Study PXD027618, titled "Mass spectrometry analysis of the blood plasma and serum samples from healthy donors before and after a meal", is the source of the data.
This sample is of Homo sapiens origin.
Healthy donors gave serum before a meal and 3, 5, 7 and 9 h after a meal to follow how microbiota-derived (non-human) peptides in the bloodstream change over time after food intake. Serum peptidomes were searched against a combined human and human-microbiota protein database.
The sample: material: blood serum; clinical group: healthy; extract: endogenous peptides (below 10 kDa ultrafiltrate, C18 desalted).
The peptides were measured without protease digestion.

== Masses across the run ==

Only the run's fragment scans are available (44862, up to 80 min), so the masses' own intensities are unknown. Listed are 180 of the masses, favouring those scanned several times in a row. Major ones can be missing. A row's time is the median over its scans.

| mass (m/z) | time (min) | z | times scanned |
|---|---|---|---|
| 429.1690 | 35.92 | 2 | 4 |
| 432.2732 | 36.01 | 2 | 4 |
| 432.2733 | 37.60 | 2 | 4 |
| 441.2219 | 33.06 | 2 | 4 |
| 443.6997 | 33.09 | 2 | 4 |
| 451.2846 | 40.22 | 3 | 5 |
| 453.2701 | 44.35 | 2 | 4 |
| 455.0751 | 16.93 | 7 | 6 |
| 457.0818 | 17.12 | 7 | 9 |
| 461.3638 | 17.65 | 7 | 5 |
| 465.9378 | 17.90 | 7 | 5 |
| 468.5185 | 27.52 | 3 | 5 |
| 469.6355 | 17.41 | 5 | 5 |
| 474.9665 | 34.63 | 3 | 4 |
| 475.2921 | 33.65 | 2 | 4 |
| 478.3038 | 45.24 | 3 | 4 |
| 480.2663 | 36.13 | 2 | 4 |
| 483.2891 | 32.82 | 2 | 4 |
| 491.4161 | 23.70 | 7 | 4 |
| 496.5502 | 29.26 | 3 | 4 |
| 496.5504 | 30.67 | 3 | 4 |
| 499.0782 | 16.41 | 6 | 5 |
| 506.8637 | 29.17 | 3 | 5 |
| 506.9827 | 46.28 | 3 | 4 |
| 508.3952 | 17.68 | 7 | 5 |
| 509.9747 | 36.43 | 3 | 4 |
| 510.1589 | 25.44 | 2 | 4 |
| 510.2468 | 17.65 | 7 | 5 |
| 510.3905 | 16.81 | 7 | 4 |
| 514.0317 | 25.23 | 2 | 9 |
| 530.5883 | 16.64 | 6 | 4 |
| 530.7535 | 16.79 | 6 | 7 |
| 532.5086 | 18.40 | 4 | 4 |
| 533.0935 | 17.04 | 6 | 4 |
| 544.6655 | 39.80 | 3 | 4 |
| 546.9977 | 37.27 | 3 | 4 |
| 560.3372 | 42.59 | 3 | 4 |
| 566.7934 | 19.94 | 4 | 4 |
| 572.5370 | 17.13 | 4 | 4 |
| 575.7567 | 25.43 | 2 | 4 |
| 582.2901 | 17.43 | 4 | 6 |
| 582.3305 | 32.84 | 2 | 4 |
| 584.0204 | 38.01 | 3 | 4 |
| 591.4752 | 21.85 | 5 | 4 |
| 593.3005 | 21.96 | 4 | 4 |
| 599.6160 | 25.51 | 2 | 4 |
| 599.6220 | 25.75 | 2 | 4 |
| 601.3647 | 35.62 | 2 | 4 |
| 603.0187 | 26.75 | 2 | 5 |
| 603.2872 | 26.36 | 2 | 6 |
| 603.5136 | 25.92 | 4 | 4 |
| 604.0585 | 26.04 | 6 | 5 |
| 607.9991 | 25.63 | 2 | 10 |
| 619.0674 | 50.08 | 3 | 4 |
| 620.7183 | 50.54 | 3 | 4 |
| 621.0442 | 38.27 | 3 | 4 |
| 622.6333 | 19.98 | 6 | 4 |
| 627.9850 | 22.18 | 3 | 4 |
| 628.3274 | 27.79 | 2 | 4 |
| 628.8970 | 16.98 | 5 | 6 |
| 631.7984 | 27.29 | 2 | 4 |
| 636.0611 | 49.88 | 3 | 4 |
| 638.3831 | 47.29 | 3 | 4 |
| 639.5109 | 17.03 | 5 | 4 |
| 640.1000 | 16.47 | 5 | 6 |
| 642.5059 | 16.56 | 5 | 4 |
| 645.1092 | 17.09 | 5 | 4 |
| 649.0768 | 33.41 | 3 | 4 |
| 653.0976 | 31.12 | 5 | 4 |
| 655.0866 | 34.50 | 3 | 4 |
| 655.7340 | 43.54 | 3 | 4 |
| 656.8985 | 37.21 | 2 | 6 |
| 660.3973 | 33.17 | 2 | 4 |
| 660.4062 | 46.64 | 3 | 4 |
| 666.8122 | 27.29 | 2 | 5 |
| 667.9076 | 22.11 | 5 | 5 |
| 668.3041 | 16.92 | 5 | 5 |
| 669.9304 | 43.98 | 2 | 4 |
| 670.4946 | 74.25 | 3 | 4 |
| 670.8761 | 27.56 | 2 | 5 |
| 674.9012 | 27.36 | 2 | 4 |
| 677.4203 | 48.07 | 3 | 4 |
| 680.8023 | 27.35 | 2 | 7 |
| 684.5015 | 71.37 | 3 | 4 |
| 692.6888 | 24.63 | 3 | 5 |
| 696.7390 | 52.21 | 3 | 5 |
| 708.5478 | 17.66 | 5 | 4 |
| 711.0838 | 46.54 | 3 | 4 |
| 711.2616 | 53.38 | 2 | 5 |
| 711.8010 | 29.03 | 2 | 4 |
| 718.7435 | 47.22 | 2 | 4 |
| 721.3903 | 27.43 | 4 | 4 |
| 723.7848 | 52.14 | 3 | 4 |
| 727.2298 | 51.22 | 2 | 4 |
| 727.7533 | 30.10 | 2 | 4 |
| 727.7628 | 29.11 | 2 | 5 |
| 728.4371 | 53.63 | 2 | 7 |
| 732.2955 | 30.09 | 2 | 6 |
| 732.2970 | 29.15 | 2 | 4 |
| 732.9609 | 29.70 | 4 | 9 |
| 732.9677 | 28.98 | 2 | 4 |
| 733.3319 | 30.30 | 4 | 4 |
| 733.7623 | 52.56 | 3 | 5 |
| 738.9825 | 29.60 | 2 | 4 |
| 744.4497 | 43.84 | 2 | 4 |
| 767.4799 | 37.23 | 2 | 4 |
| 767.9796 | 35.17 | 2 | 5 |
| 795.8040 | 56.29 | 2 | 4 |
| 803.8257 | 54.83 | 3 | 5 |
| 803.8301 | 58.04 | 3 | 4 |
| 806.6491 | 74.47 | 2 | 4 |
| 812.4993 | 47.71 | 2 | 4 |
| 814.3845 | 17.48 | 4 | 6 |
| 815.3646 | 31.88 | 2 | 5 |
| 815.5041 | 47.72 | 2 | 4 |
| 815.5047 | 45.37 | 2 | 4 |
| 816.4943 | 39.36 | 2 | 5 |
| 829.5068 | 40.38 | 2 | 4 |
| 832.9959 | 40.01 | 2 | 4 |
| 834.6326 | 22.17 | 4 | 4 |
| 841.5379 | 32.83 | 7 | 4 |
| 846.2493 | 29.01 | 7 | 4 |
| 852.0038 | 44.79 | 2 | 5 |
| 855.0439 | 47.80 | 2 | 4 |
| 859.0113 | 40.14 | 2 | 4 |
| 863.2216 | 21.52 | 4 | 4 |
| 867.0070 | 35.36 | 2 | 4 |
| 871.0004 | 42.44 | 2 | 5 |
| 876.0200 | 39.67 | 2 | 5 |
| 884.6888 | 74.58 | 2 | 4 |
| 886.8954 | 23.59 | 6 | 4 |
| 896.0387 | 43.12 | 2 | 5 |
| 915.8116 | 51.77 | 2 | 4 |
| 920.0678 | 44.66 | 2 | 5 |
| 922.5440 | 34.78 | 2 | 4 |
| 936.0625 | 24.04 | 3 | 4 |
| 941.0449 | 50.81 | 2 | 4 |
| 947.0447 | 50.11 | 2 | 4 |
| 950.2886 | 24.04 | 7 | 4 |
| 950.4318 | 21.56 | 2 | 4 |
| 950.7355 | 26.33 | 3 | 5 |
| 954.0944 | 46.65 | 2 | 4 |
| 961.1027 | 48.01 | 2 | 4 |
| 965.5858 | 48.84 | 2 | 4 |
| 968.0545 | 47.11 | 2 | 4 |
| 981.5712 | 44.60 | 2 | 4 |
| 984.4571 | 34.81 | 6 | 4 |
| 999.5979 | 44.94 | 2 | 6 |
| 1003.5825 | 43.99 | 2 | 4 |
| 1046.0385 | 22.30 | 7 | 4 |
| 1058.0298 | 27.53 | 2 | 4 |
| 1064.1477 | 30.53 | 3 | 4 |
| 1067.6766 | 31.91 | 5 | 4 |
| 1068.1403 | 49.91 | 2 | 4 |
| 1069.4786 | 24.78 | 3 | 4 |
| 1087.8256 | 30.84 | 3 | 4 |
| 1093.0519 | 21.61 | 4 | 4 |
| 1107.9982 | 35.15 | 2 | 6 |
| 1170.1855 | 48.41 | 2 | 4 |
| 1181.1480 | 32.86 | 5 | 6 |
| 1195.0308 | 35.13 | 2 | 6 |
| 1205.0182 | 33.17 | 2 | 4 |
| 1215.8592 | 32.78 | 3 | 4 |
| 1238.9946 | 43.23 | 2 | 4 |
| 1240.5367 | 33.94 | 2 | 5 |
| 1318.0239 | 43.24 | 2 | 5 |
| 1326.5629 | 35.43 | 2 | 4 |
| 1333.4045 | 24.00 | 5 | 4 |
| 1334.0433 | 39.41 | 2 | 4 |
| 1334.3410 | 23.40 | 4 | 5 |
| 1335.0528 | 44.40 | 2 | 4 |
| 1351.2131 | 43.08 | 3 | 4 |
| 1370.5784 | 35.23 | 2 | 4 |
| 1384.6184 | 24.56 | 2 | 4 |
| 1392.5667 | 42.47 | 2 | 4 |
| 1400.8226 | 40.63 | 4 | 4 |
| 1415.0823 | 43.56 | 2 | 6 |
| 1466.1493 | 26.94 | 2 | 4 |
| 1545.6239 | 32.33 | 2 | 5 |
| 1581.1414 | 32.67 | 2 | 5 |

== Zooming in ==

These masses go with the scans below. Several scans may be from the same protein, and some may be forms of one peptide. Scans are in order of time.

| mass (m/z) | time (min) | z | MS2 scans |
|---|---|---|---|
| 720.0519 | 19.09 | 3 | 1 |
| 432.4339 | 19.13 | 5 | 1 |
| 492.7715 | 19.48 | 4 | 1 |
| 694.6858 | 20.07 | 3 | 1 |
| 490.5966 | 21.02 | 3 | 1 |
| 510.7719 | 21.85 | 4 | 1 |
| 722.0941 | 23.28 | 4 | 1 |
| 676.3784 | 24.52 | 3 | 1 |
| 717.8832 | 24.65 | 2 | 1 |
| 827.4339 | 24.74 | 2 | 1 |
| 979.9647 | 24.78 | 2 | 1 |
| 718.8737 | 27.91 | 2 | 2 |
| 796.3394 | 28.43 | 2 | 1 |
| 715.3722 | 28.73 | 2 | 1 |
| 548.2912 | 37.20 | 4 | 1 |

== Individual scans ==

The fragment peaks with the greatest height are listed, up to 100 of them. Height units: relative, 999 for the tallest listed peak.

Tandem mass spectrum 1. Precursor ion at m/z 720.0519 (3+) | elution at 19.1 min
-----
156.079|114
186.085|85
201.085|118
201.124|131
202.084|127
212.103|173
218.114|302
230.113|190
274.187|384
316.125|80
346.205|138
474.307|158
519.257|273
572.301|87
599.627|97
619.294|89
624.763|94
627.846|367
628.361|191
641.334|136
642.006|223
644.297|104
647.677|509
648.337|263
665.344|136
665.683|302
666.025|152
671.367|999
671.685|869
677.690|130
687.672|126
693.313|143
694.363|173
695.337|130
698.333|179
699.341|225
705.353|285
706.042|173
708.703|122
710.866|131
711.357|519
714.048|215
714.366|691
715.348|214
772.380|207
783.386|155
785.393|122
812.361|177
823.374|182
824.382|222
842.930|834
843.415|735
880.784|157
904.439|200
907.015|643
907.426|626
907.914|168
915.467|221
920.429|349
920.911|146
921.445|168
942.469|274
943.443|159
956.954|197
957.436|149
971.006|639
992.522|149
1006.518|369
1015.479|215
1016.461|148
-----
ID: TQATVRDAVVGRPSMDKKAQ [good, 90%]
Labelled peaks: y2-NH3 (201.085); b2-H2O (212.103); y2 (218.114); b2 (230.113); y3 (346.205); y4 (474.307); y5-NH3 (572.301); b12++ (627.846); prec-H2O+++ (714.048); prec-NH3+++ (714.366); b7 (772.380); b15++ (785.393); b16++ (842.930); b8 (843.415); y8 (904.439); b18++ (971.006); b19++ (1006.518)

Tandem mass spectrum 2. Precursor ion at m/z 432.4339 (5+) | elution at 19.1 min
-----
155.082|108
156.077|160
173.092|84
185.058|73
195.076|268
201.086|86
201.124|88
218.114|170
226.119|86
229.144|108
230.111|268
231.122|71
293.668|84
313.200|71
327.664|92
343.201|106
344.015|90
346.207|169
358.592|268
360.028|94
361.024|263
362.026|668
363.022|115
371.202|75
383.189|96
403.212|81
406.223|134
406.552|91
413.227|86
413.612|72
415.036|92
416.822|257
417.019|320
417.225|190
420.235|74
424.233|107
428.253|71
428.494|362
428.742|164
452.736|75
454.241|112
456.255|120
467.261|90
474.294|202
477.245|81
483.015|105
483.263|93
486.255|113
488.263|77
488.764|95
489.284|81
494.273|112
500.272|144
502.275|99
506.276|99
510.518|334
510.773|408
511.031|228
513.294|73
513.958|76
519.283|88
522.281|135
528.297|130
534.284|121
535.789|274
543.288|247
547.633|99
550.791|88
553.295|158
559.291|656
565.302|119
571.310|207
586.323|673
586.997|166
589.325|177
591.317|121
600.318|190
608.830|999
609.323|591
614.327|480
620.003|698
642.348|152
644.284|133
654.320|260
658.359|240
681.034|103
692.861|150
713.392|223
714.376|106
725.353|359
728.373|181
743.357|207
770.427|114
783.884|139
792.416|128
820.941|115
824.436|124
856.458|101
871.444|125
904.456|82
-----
Same neutral mass as scan 1, at another charge and at about the same time. Shared peaks include scan 1's b2, y2, y3, y4 and y8.
ID: TQATVRDAVVGRPSMDKKAQ [firm, 99%]
Labelled peaks: y2-NH3 (201.086); y2 (218.114); y4-NH3++ (229.144); b2 (230.111); y3 (346.207); internal VRD (371.202); y11+++ (406.223); y8++ (452.736); y4 (474.294); b5-H2O (483.263); y15+++ (553.295); y10++ (559.291); y5-H2O (571.310); y16+++ (586.323); y5 (589.325); y11-NH3++ (600.318); y11++ (608.830); y17+++ (620.003); y12++ (658.359); y15-NH3++ (820.941); y8 (904.456)

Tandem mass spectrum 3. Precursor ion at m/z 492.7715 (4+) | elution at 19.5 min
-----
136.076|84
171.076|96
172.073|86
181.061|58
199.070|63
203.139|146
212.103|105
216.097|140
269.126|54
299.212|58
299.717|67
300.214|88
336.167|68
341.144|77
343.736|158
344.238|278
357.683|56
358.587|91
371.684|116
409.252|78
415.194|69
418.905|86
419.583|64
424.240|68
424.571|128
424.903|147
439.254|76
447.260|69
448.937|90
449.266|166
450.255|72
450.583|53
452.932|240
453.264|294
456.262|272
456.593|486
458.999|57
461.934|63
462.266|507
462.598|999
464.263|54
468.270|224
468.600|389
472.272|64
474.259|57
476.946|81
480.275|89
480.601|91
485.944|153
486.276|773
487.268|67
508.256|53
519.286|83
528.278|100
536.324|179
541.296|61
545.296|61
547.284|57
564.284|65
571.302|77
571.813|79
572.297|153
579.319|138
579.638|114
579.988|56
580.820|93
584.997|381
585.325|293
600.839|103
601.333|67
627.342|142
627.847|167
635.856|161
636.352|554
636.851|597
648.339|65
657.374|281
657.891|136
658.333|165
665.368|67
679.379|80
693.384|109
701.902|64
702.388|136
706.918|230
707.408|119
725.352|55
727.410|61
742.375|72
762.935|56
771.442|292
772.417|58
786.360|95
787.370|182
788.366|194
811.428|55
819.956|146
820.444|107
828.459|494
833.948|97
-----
ID: TNPNEVLEKRNKIREQ [firm, 99%]
Labelled peaks: b2-NH3 (199.070); b2 (216.097); y3-NH3 (415.194); y7++ (472.272); y4-NH3 (528.278); y8++ (536.324); y4 (545.296); y14+++ (584.997); y9++ (600.839); b11++ (648.339); y10++ (657.374); y11++ (706.918); y12-NH3++ (762.935); y12++ (771.442); y13-NH3++ (819.956); y13++ (828.459)

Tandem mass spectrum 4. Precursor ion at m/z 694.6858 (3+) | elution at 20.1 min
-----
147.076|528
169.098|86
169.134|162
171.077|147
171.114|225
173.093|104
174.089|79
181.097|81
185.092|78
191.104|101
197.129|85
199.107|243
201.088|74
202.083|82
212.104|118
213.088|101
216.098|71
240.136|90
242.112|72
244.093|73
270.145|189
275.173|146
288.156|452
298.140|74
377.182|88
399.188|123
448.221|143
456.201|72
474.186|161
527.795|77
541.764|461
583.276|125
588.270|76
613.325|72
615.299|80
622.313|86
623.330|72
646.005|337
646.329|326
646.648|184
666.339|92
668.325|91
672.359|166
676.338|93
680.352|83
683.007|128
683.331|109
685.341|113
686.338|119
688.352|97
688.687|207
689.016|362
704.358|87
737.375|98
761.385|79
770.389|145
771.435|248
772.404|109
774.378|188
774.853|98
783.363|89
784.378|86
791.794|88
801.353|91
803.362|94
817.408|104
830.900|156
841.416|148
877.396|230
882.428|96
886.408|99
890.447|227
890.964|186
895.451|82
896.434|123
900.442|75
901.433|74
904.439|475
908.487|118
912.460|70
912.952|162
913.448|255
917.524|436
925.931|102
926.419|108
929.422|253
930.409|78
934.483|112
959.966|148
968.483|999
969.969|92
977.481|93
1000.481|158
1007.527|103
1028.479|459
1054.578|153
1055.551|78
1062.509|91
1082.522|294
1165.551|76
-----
ID: NRNEQESAVHPREIFKQ [good, 90%]
Labelled peaks: y1 (147.076); y2 (275.173); b8-H2O++ (456.201); internal EQES (474.186); y8++ (527.795); b10++ (583.276); prec-H2O+++ (688.687); prec-NH3+++ (689.016); b13++ (774.378); b14++ (830.900); b15-H2O++ (895.451); b15++ (904.439); y7 (917.524); b8 (929.422); b16-NH3++ (959.966); b16++ (968.483); a9 (1000.481); b9 (1028.479); y8 (1054.578); b10 (1165.551)

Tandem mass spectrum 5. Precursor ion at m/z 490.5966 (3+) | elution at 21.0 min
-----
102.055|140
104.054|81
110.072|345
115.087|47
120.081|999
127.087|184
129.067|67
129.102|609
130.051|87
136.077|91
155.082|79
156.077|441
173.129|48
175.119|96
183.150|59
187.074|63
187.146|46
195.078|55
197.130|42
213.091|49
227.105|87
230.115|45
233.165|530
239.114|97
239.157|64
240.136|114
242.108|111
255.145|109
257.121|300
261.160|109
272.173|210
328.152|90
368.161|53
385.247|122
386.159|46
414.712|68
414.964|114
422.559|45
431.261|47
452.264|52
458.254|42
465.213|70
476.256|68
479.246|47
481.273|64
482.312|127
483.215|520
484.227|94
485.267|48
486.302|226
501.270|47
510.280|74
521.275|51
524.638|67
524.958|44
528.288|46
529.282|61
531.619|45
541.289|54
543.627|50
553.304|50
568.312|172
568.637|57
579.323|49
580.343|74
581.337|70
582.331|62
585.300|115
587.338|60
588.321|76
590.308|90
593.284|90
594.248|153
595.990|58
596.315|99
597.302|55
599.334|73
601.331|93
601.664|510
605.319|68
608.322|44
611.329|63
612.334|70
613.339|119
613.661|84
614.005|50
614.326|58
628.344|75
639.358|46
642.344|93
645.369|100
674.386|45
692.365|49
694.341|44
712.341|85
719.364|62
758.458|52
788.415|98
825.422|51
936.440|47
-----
ID: FLQKQLTQPETH [firm, 99%]
Labelled peaks: imm(E) (102.055); imm(H) (110.072); imm(F) (120.081); y2++ (129.067); y1 (156.077); a2 (233.165); y2-H2O (239.114); y2 (257.121); b2 (261.160); internal PET (328.152); y3-H2O (368.161); y4-H2O (465.213); y4 (483.215); y9++ (541.289); y5-NH3 (594.248); y10-H2O++ (596.315); y10++ (605.319); b5-NH3 (628.344); b5 (645.369); b6 (758.458); y7 (825.422); y8-NH3 (936.440)

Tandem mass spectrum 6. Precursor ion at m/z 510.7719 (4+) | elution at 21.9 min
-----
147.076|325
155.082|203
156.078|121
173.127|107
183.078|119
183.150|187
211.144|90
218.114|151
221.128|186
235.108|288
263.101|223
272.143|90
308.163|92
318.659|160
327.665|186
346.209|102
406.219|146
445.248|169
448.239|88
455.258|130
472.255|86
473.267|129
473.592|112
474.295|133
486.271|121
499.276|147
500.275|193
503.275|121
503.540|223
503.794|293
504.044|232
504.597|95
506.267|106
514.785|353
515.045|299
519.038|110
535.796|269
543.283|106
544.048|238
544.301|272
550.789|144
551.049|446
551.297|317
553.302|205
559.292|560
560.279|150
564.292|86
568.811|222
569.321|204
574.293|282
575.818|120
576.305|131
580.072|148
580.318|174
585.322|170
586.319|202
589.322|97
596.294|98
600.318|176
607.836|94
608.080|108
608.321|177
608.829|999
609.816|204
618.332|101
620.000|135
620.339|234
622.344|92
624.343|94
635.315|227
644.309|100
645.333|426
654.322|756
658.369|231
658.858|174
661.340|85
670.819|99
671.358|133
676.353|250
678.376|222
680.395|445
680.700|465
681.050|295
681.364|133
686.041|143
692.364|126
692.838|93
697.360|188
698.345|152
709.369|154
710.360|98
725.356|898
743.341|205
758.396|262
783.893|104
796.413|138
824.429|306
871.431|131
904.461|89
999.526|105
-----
Compared with scan 2, the neutral mass is about 118.07 Da lighter. Shared peaks include that scan's y8, y10++, y11++, y11+++, y12++, y15+++, y16+++ and y17+++.
ID: (-17.03)-QATVRDAVVGRPSMDKKAQ [firm, 99%]
Labelled peaks: y1 (147.076); a2 (155.082); b2 (183.078); y2 (218.114); b6-H2O++ (318.659); b6++ (327.665); y3 (346.209); y11+++ (406.219); internal TVRD (472.255); y4 (474.295); prec-H2O++++ (506.267); y10-NH3++ (550.789); y15+++ (553.302); y10++ (559.292); b11++ (568.811); y16+++ (586.319); y5 (589.322); y11-NH3++ (600.318); b17+++ (608.321); y11++ (608.829); y17+++ (620.000); y17+++ 13C (620.339); b6 (654.322); y12++ (658.369); a7 (697.360); b7 (725.356); b15++ (783.893); b8 (824.429); y8 (904.461)

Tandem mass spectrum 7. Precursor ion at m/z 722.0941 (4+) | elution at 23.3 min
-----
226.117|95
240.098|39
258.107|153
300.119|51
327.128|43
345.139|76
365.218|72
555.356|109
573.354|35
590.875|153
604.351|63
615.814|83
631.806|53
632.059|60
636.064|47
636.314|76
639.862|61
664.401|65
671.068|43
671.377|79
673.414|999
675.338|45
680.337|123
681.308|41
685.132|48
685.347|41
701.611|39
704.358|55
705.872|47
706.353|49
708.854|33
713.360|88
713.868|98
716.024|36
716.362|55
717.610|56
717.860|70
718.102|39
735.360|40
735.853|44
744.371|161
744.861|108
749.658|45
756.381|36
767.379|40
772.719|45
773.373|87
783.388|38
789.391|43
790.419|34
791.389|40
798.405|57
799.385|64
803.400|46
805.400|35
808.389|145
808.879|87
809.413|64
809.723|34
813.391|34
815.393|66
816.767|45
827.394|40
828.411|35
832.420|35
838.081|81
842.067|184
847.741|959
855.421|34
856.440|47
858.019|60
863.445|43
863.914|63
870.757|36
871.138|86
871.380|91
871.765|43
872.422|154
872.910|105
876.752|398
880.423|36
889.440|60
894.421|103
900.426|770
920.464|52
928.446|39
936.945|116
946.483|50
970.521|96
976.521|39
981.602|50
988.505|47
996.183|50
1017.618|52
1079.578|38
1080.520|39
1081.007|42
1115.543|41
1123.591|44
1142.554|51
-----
ID: GEASPQRTWEQQQEVVSRNRNEQE [firm, 99%]
Labelled peaks: internal PQ (226.117); b3-H2O (240.098); b3 (258.107); b4-H2O (327.128); b4 (345.139); y10++ (615.814); y11++ (680.337); y12-H2O++ (735.360); y12-NH3++ (735.853); y12++ (744.371); y18+++ (772.719); y13-H2O++ (799.385); y13++ (808.389); y19+++ (815.393); b8 (827.394); y20+++ (847.741); y14-NH3++ (863.914); b22+++ (870.757); y14++ (872.422); y21+++ (876.752); y22+++ (900.426); y15-NH3++ (928.446); y15++ (936.945); y17++ (1080.520)

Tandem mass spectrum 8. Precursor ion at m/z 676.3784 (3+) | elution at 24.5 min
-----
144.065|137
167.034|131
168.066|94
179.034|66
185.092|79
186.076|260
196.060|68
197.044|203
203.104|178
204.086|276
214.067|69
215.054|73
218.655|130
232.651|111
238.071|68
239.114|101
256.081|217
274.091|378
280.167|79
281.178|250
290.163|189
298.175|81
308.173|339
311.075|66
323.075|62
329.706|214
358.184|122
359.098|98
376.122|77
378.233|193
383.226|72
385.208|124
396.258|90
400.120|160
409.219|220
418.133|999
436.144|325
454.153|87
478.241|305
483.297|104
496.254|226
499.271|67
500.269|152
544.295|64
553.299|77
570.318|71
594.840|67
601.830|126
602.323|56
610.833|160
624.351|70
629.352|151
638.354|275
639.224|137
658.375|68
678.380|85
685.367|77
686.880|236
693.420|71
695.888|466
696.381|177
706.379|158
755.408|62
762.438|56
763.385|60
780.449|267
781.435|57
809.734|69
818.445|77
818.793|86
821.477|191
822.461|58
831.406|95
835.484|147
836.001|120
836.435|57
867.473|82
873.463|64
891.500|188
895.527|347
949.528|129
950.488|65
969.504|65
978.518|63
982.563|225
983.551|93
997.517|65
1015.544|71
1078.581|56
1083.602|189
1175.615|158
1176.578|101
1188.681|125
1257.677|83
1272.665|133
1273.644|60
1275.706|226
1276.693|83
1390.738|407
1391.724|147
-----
ID: LRPPPPPPPEPARPAVPGGQ [good, 90%]
Labelled peaks: b4++ (232.651); b5++ (281.178); b6++ (329.706); b7++ (378.233); y14++ (685.367); y8 (781.435); b16++ (835.484); y10 (949.528); y11 (1078.581); y12 (1175.615); y13 (1272.665)

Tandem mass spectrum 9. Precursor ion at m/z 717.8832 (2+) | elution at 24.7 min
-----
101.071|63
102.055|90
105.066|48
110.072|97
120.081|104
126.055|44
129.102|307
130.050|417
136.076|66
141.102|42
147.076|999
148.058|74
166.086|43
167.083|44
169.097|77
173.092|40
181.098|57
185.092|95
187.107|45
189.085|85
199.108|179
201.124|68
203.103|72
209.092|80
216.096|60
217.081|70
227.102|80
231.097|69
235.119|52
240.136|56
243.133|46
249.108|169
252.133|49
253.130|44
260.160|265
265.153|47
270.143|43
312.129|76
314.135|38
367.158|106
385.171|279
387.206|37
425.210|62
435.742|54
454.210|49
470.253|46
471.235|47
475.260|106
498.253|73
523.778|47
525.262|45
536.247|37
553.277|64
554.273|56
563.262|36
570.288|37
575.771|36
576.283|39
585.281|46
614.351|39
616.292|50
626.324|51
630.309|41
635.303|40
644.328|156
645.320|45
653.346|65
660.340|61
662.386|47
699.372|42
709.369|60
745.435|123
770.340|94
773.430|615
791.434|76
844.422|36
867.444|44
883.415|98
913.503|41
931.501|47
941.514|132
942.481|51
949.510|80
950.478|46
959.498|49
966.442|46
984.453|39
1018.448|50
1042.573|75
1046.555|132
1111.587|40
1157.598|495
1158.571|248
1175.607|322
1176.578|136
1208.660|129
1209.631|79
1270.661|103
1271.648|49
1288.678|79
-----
ID: EPPPRTLPATDLQ [good, 90%]
Labelled peaks: imm(Q) (101.071); a1 (102.055); y1-NH3 (130.050); internal PA-CO (141.102); y1 (147.076); internal PA (169.097); internal AT (173.092); internal TD-CO (189.085); a2 (199.108); b2-H2O (209.092); internal TD (217.081); b2 (227.102); y2-NH3 (243.133); internal PAT-H2O (252.133); y2 (260.160); internal PAT (270.143); internal PATD (385.171); b8-H2O++ (435.742); internal PATDL (498.253); y6-H2O (626.324); y6 (644.328); b6-H2O (660.340); prec-NH3++ (709.369); b7-H2O (773.430); b7 (791.434); b9-H2O (941.514); b10-H2O (1042.573); b11-H2O (1157.598); b11-NH3 (1158.571); b11 (1175.607); y11 (1208.660); b12-H2O (1270.661); b12-NH3 (1271.648); b12 (1288.678)

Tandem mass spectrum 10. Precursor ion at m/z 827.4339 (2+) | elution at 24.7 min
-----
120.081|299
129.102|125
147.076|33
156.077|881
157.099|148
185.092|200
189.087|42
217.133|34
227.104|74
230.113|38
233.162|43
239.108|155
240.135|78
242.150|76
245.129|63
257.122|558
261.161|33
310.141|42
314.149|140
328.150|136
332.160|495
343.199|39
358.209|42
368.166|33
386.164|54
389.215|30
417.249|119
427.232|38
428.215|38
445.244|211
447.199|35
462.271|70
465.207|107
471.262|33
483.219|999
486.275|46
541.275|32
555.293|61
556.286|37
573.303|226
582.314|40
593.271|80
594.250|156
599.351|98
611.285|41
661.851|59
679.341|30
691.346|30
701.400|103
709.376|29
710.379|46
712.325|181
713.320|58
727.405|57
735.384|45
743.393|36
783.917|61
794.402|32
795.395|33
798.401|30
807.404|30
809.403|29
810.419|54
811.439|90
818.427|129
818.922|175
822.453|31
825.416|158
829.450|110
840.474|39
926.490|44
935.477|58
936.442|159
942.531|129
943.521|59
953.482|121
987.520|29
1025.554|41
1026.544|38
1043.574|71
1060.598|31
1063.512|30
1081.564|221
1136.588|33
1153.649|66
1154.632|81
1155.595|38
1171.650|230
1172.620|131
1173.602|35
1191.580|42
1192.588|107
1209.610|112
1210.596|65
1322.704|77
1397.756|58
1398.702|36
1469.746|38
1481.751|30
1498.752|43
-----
Compared with scan 5, this peptide measures about 184.09 Da heavier. The peaks in common include scan 5's y1, y2, y4, y7 and y9++. Moved by the same mass: scan 5's b2 to 445.244 (b4 here), b5 to 829.450 (b7 here), b6 to 942.531 (b8 here).
ID: SPFLQKQLTQPETH [firm, 99%]
Labelled peaks: imm(F) (120.081); y1 (156.077); a2 (157.099); b2 (185.092); internal PF-CO (217.133); internal PE (227.104); internal TQ (230.113); internal LQ (242.150); internal PF (245.129); y2 (257.122); internal FL (261.161); internal PET-H2O (310.141); b3-H2O (314.149); internal PET (328.150); b3 (332.160); internal QLT (343.199); internal PFL (358.209); y3 (386.164); internal FLQ (389.215); a4 (417.249); b4-H2O (427.232); b4 (445.244); y4-H2O (465.207); y4 (483.219); y9++ (541.275); b5-H2O (555.293); b5-NH3 (556.286); b5 (573.303); y5-H2O (593.271); y5-NH3 (594.250); y5 (611.285); y11++ (661.851); b6 (701.400); y6 (712.325); y12++ (735.384); y13++ (783.917); y7-H2O (807.404); b7-H2O (811.439); prec-H2O++ (818.427); prec-NH3++ (818.922); y7 (825.416); b7 (829.450); y8-NH3 (936.442); b8 (942.531); y8 (953.482); b9-NH3 (1026.544); b9 (1043.574); y9 (1081.564); b10-H2O (1153.649); b10-NH3 (1154.632); b10 (1171.650); y10-NH3 (1192.588); y10 (1209.610); y11 (1322.704); b12 (1397.756); y12 (1469.746); b13-NH3 (1481.751)

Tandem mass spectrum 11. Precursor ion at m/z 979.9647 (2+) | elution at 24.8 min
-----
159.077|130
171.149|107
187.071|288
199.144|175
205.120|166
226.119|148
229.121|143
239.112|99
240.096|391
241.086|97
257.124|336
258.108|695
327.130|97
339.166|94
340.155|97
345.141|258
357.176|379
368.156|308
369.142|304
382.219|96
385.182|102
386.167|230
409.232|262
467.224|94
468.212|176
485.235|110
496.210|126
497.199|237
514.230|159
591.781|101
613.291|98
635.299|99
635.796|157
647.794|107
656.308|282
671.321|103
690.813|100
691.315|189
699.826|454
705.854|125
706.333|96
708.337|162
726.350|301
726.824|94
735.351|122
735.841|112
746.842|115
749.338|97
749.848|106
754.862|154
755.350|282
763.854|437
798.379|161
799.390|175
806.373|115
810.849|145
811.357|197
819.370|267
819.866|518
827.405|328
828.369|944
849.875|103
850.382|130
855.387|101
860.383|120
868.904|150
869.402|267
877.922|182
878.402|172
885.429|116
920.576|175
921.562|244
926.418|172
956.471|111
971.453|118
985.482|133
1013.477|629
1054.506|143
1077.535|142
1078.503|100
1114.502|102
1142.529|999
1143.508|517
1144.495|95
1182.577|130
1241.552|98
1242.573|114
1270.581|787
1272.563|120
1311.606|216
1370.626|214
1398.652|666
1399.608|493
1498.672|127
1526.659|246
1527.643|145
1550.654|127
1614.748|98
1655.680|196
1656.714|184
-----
Compared with scan 7, the neutral mass is about 926.43 Da lighter. Shared peaks include scan 7's b3, b4 and b8.
ID: GEASPQRTWEQQQEVVS [firm, 99%]
Labelled peaks: a2 (159.077); internal VV-CO (171.149); b2 (187.071); internal VV (199.144); y2 (205.120); internal PQ (226.119); b3-H2O (240.096); internal QQ (257.124); b3 (258.108); b4-H2O (327.130); internal QEV-H2O (339.166); b4 (345.141); internal QEV (357.176); internal EQQ-H2O (368.156); internal PQR (382.219); internal QQQ (385.182); internal EQQ (386.167); internal QQEV (485.235); internal EQQQ (514.230); b11++ (635.796); b12-H2O++ (690.813); b12-NH3++ (691.315); b12++ (699.826); b7-H2O (708.337); b7 (726.350); b13-H2O++ (754.862); b13-NH3++ (755.350); b13++ (763.854); y7-H2O (799.390); b14-H2O++ (819.370); b14-NH3++ (819.866); b8 (827.405); b14++ (828.369); b15-H2O++ (868.904); b15-NH3++ (869.402); b15++ (877.922); y15-NH3++ (878.402); prec-NH3++ (971.453); a9 (985.482); b9 (1013.477); y9-H2O (1114.502); b10 (1142.529); b11 (1270.581); b12 (1398.652)

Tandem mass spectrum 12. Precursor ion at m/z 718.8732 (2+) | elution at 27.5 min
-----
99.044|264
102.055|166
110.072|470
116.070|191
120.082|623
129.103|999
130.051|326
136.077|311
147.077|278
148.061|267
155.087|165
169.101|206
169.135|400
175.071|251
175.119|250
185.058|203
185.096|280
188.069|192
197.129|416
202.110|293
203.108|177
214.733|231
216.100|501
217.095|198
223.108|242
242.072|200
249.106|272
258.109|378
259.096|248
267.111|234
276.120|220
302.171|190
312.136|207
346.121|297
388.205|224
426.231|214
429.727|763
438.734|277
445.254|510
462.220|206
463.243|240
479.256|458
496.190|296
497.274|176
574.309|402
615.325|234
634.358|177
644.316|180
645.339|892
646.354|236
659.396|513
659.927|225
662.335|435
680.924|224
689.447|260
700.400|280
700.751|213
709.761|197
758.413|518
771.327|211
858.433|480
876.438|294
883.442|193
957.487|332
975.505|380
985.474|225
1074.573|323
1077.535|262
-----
ID: HEPVAGAITVVSQE [firm, 98%]
Labelled peaks: imm(E) (102.055); imm(H) (110.072); y1-H2O (130.051); y1 (148.061); y2-H2O (258.109); y2-NH3 (259.096); b2 (267.111); y2 (276.120); y3-NH3 (346.121); b8++ (388.205); b9-H2O++ (429.727); b9++ (438.734); y4 (462.220); b10-H2O++ (479.256); b7-H2O (644.316); b13++ (645.339); b7 (662.335); b9-H2O (858.433); y10-NH3 (957.487); b11 (1074.573)

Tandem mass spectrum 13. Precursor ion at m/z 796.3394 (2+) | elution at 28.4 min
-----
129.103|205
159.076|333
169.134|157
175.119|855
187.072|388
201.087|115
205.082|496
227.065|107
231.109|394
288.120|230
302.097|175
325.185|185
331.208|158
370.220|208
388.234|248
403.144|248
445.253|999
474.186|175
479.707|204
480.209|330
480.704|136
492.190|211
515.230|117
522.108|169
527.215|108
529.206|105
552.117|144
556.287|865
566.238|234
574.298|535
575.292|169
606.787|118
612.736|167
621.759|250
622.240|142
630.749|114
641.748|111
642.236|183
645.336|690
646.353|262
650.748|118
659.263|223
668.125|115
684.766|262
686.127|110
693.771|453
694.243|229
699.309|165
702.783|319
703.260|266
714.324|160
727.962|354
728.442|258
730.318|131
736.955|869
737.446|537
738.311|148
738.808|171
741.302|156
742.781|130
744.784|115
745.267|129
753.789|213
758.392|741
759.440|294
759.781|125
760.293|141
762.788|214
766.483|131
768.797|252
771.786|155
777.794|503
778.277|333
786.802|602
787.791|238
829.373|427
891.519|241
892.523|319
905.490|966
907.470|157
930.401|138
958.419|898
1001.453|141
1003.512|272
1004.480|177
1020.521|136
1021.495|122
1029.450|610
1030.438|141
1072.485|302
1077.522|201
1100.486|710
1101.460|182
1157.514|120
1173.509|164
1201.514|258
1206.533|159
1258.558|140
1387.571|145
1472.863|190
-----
ID: (+42.01)-SDEREVAEAATGEDA [firm, 99%]
Labelled peaks: y2-H2O (187.072); y2 (205.082); b2-H2O (227.065); y5-H2O (474.186); b8++ (479.707); y5 (492.190); b9++ (515.230); b5-NH3 (642.236); b5 (659.263); b6-NH3 (741.302); b7 (829.373); b8 (958.419); a9 (1001.453); b9 (1029.450); a10 (1072.485); b10 (1100.486); b11 (1201.514); b12 (1258.558); b13 (1387.571)

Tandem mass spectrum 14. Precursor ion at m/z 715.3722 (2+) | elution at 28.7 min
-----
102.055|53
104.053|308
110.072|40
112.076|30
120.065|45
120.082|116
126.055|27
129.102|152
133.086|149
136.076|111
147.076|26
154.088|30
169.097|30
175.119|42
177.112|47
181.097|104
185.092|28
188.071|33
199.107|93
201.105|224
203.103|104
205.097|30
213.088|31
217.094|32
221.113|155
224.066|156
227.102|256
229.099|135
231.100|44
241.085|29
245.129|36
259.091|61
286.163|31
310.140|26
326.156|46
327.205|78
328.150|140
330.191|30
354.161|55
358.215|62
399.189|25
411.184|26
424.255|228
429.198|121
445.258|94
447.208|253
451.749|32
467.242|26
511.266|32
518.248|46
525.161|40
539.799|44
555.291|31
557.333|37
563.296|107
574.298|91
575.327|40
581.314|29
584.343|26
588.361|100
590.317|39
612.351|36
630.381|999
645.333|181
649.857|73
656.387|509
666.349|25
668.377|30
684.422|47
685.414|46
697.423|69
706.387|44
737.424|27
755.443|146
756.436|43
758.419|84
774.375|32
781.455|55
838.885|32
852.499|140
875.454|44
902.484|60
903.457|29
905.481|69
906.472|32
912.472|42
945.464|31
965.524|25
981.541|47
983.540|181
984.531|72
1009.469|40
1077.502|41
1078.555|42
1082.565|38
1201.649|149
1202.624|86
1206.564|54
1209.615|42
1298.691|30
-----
ID: MPPTKPFLAPETT [firm, 99%]
Labelled peaks: y1-H2O (102.055); imm(M) (104.053); y1 (120.065); imm(F) (120.082); a2 (201.105); y2-H2O (203.103); y2 (221.113); b2 (229.099); internal PET-H2O (310.140); b3 (326.156); internal PTK (327.205); internal PET (328.150); internal PFL (358.215); internal APET (399.189); internal PPTK (424.255); y4-H2O (429.198); y4 (447.208); y5 (518.248); b5 (555.291); y12++ (649.857); internal PPTKPF (668.377); y8 (875.454); b9-H2O (965.524); b9 (983.540); y11 (1201.649); b11 (1209.615); y12 (1298.691)

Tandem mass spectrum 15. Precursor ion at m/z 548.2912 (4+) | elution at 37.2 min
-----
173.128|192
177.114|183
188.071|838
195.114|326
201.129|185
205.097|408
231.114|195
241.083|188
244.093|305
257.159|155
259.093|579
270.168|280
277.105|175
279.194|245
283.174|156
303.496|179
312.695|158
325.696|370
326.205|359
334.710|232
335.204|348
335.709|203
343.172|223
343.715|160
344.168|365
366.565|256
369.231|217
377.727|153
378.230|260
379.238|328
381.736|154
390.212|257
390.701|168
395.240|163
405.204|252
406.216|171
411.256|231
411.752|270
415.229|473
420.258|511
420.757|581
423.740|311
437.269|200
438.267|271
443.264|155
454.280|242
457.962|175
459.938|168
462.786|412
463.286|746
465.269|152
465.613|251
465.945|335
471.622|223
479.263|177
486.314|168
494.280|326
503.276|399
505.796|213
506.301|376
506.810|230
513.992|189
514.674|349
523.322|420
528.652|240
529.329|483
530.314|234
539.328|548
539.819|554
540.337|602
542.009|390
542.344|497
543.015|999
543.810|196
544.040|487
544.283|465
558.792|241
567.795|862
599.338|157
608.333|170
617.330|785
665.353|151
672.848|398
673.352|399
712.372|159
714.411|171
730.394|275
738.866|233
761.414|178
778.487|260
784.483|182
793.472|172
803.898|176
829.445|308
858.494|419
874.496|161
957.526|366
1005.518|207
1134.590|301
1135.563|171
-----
ID: AGKKSLEDQVEMLRTVKEE [firm, 99%]
Labelled peaks: b3 (257.159); y2-H2O (259.093); y2 (277.105); y3 (405.204); b8-H2O++ (406.216); b8++ (415.229); b5-H2O (454.280); y8++ (503.276); prec-NH3++++ (544.040); y9-H2O++ (558.792); y9++ (567.795); y10-H2O++ (608.333); y10++ (617.330); y11-NH3++ (672.848); y11-NH3++ 13C (673.352); b7 (714.411); y12++ (738.866); y6 (761.414); b8 (829.445); y7 (874.496); b17++ (957.526); y9 (1134.590)

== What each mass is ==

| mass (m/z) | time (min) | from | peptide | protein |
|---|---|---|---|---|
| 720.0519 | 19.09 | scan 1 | TQATVRDAVVGRPSMDKKAQ | ATL3 |
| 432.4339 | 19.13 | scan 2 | TQATVRDAVVGRPSMDKKAQ | ATL3 |
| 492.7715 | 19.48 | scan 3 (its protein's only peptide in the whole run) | TNPNEVLEKRNKIREQ | ADD3 (rests on one peptide) |
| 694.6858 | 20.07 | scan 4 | NRNEQESAVHPREIFKQ | DBNL |
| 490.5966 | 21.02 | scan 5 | FLQKQLTQPETH | DBNL |
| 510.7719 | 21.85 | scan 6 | (-17.03)-QATVRDAVVGRPSMDKKAQ | ATL3 |
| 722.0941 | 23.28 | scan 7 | GEASPQRTWEQQQEVVSRNRNEQE | DBNL |
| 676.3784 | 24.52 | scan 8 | LRPPPPPPPEPARPAVPGGQ | LTBP1 |
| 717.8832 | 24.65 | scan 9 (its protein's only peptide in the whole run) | EPPPRTLPATDLQ | PGLYRP2 (rests on one peptide) |
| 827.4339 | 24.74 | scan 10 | SPFLQKQLTQPETH | DBNL |
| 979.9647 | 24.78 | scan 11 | GEASPQRTWEQQQEVVS | DBNL |
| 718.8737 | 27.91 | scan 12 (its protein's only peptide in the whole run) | HEPVAGAITVVSQE | LRRFIP2 (rests on one peptide) |
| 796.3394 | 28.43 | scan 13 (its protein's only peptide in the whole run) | (+42.01)-SDEREVAEAATGEDA | VAT1 (rests on one peptide) |
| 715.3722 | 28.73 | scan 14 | MPPTKPFLAPETT | PLEKHO2 |
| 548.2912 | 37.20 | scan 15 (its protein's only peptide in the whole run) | AGKKSLEDQVEMLRTVKEE | PRKCSH (rests on one peptide) |

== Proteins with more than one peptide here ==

- Scans 1, 2 and 6: 2 peptides of Atlastin-3 (ATL3, Q6DD88). These scans cover residues 522-541 of its 541 residues.
- Scans 4, 5, 7, 10 and 11: 5 peptides of Drebrin-like protein (DBNL, Q9UJU6). These scans cover residues 229-263 and 283-296 of its 430 residues.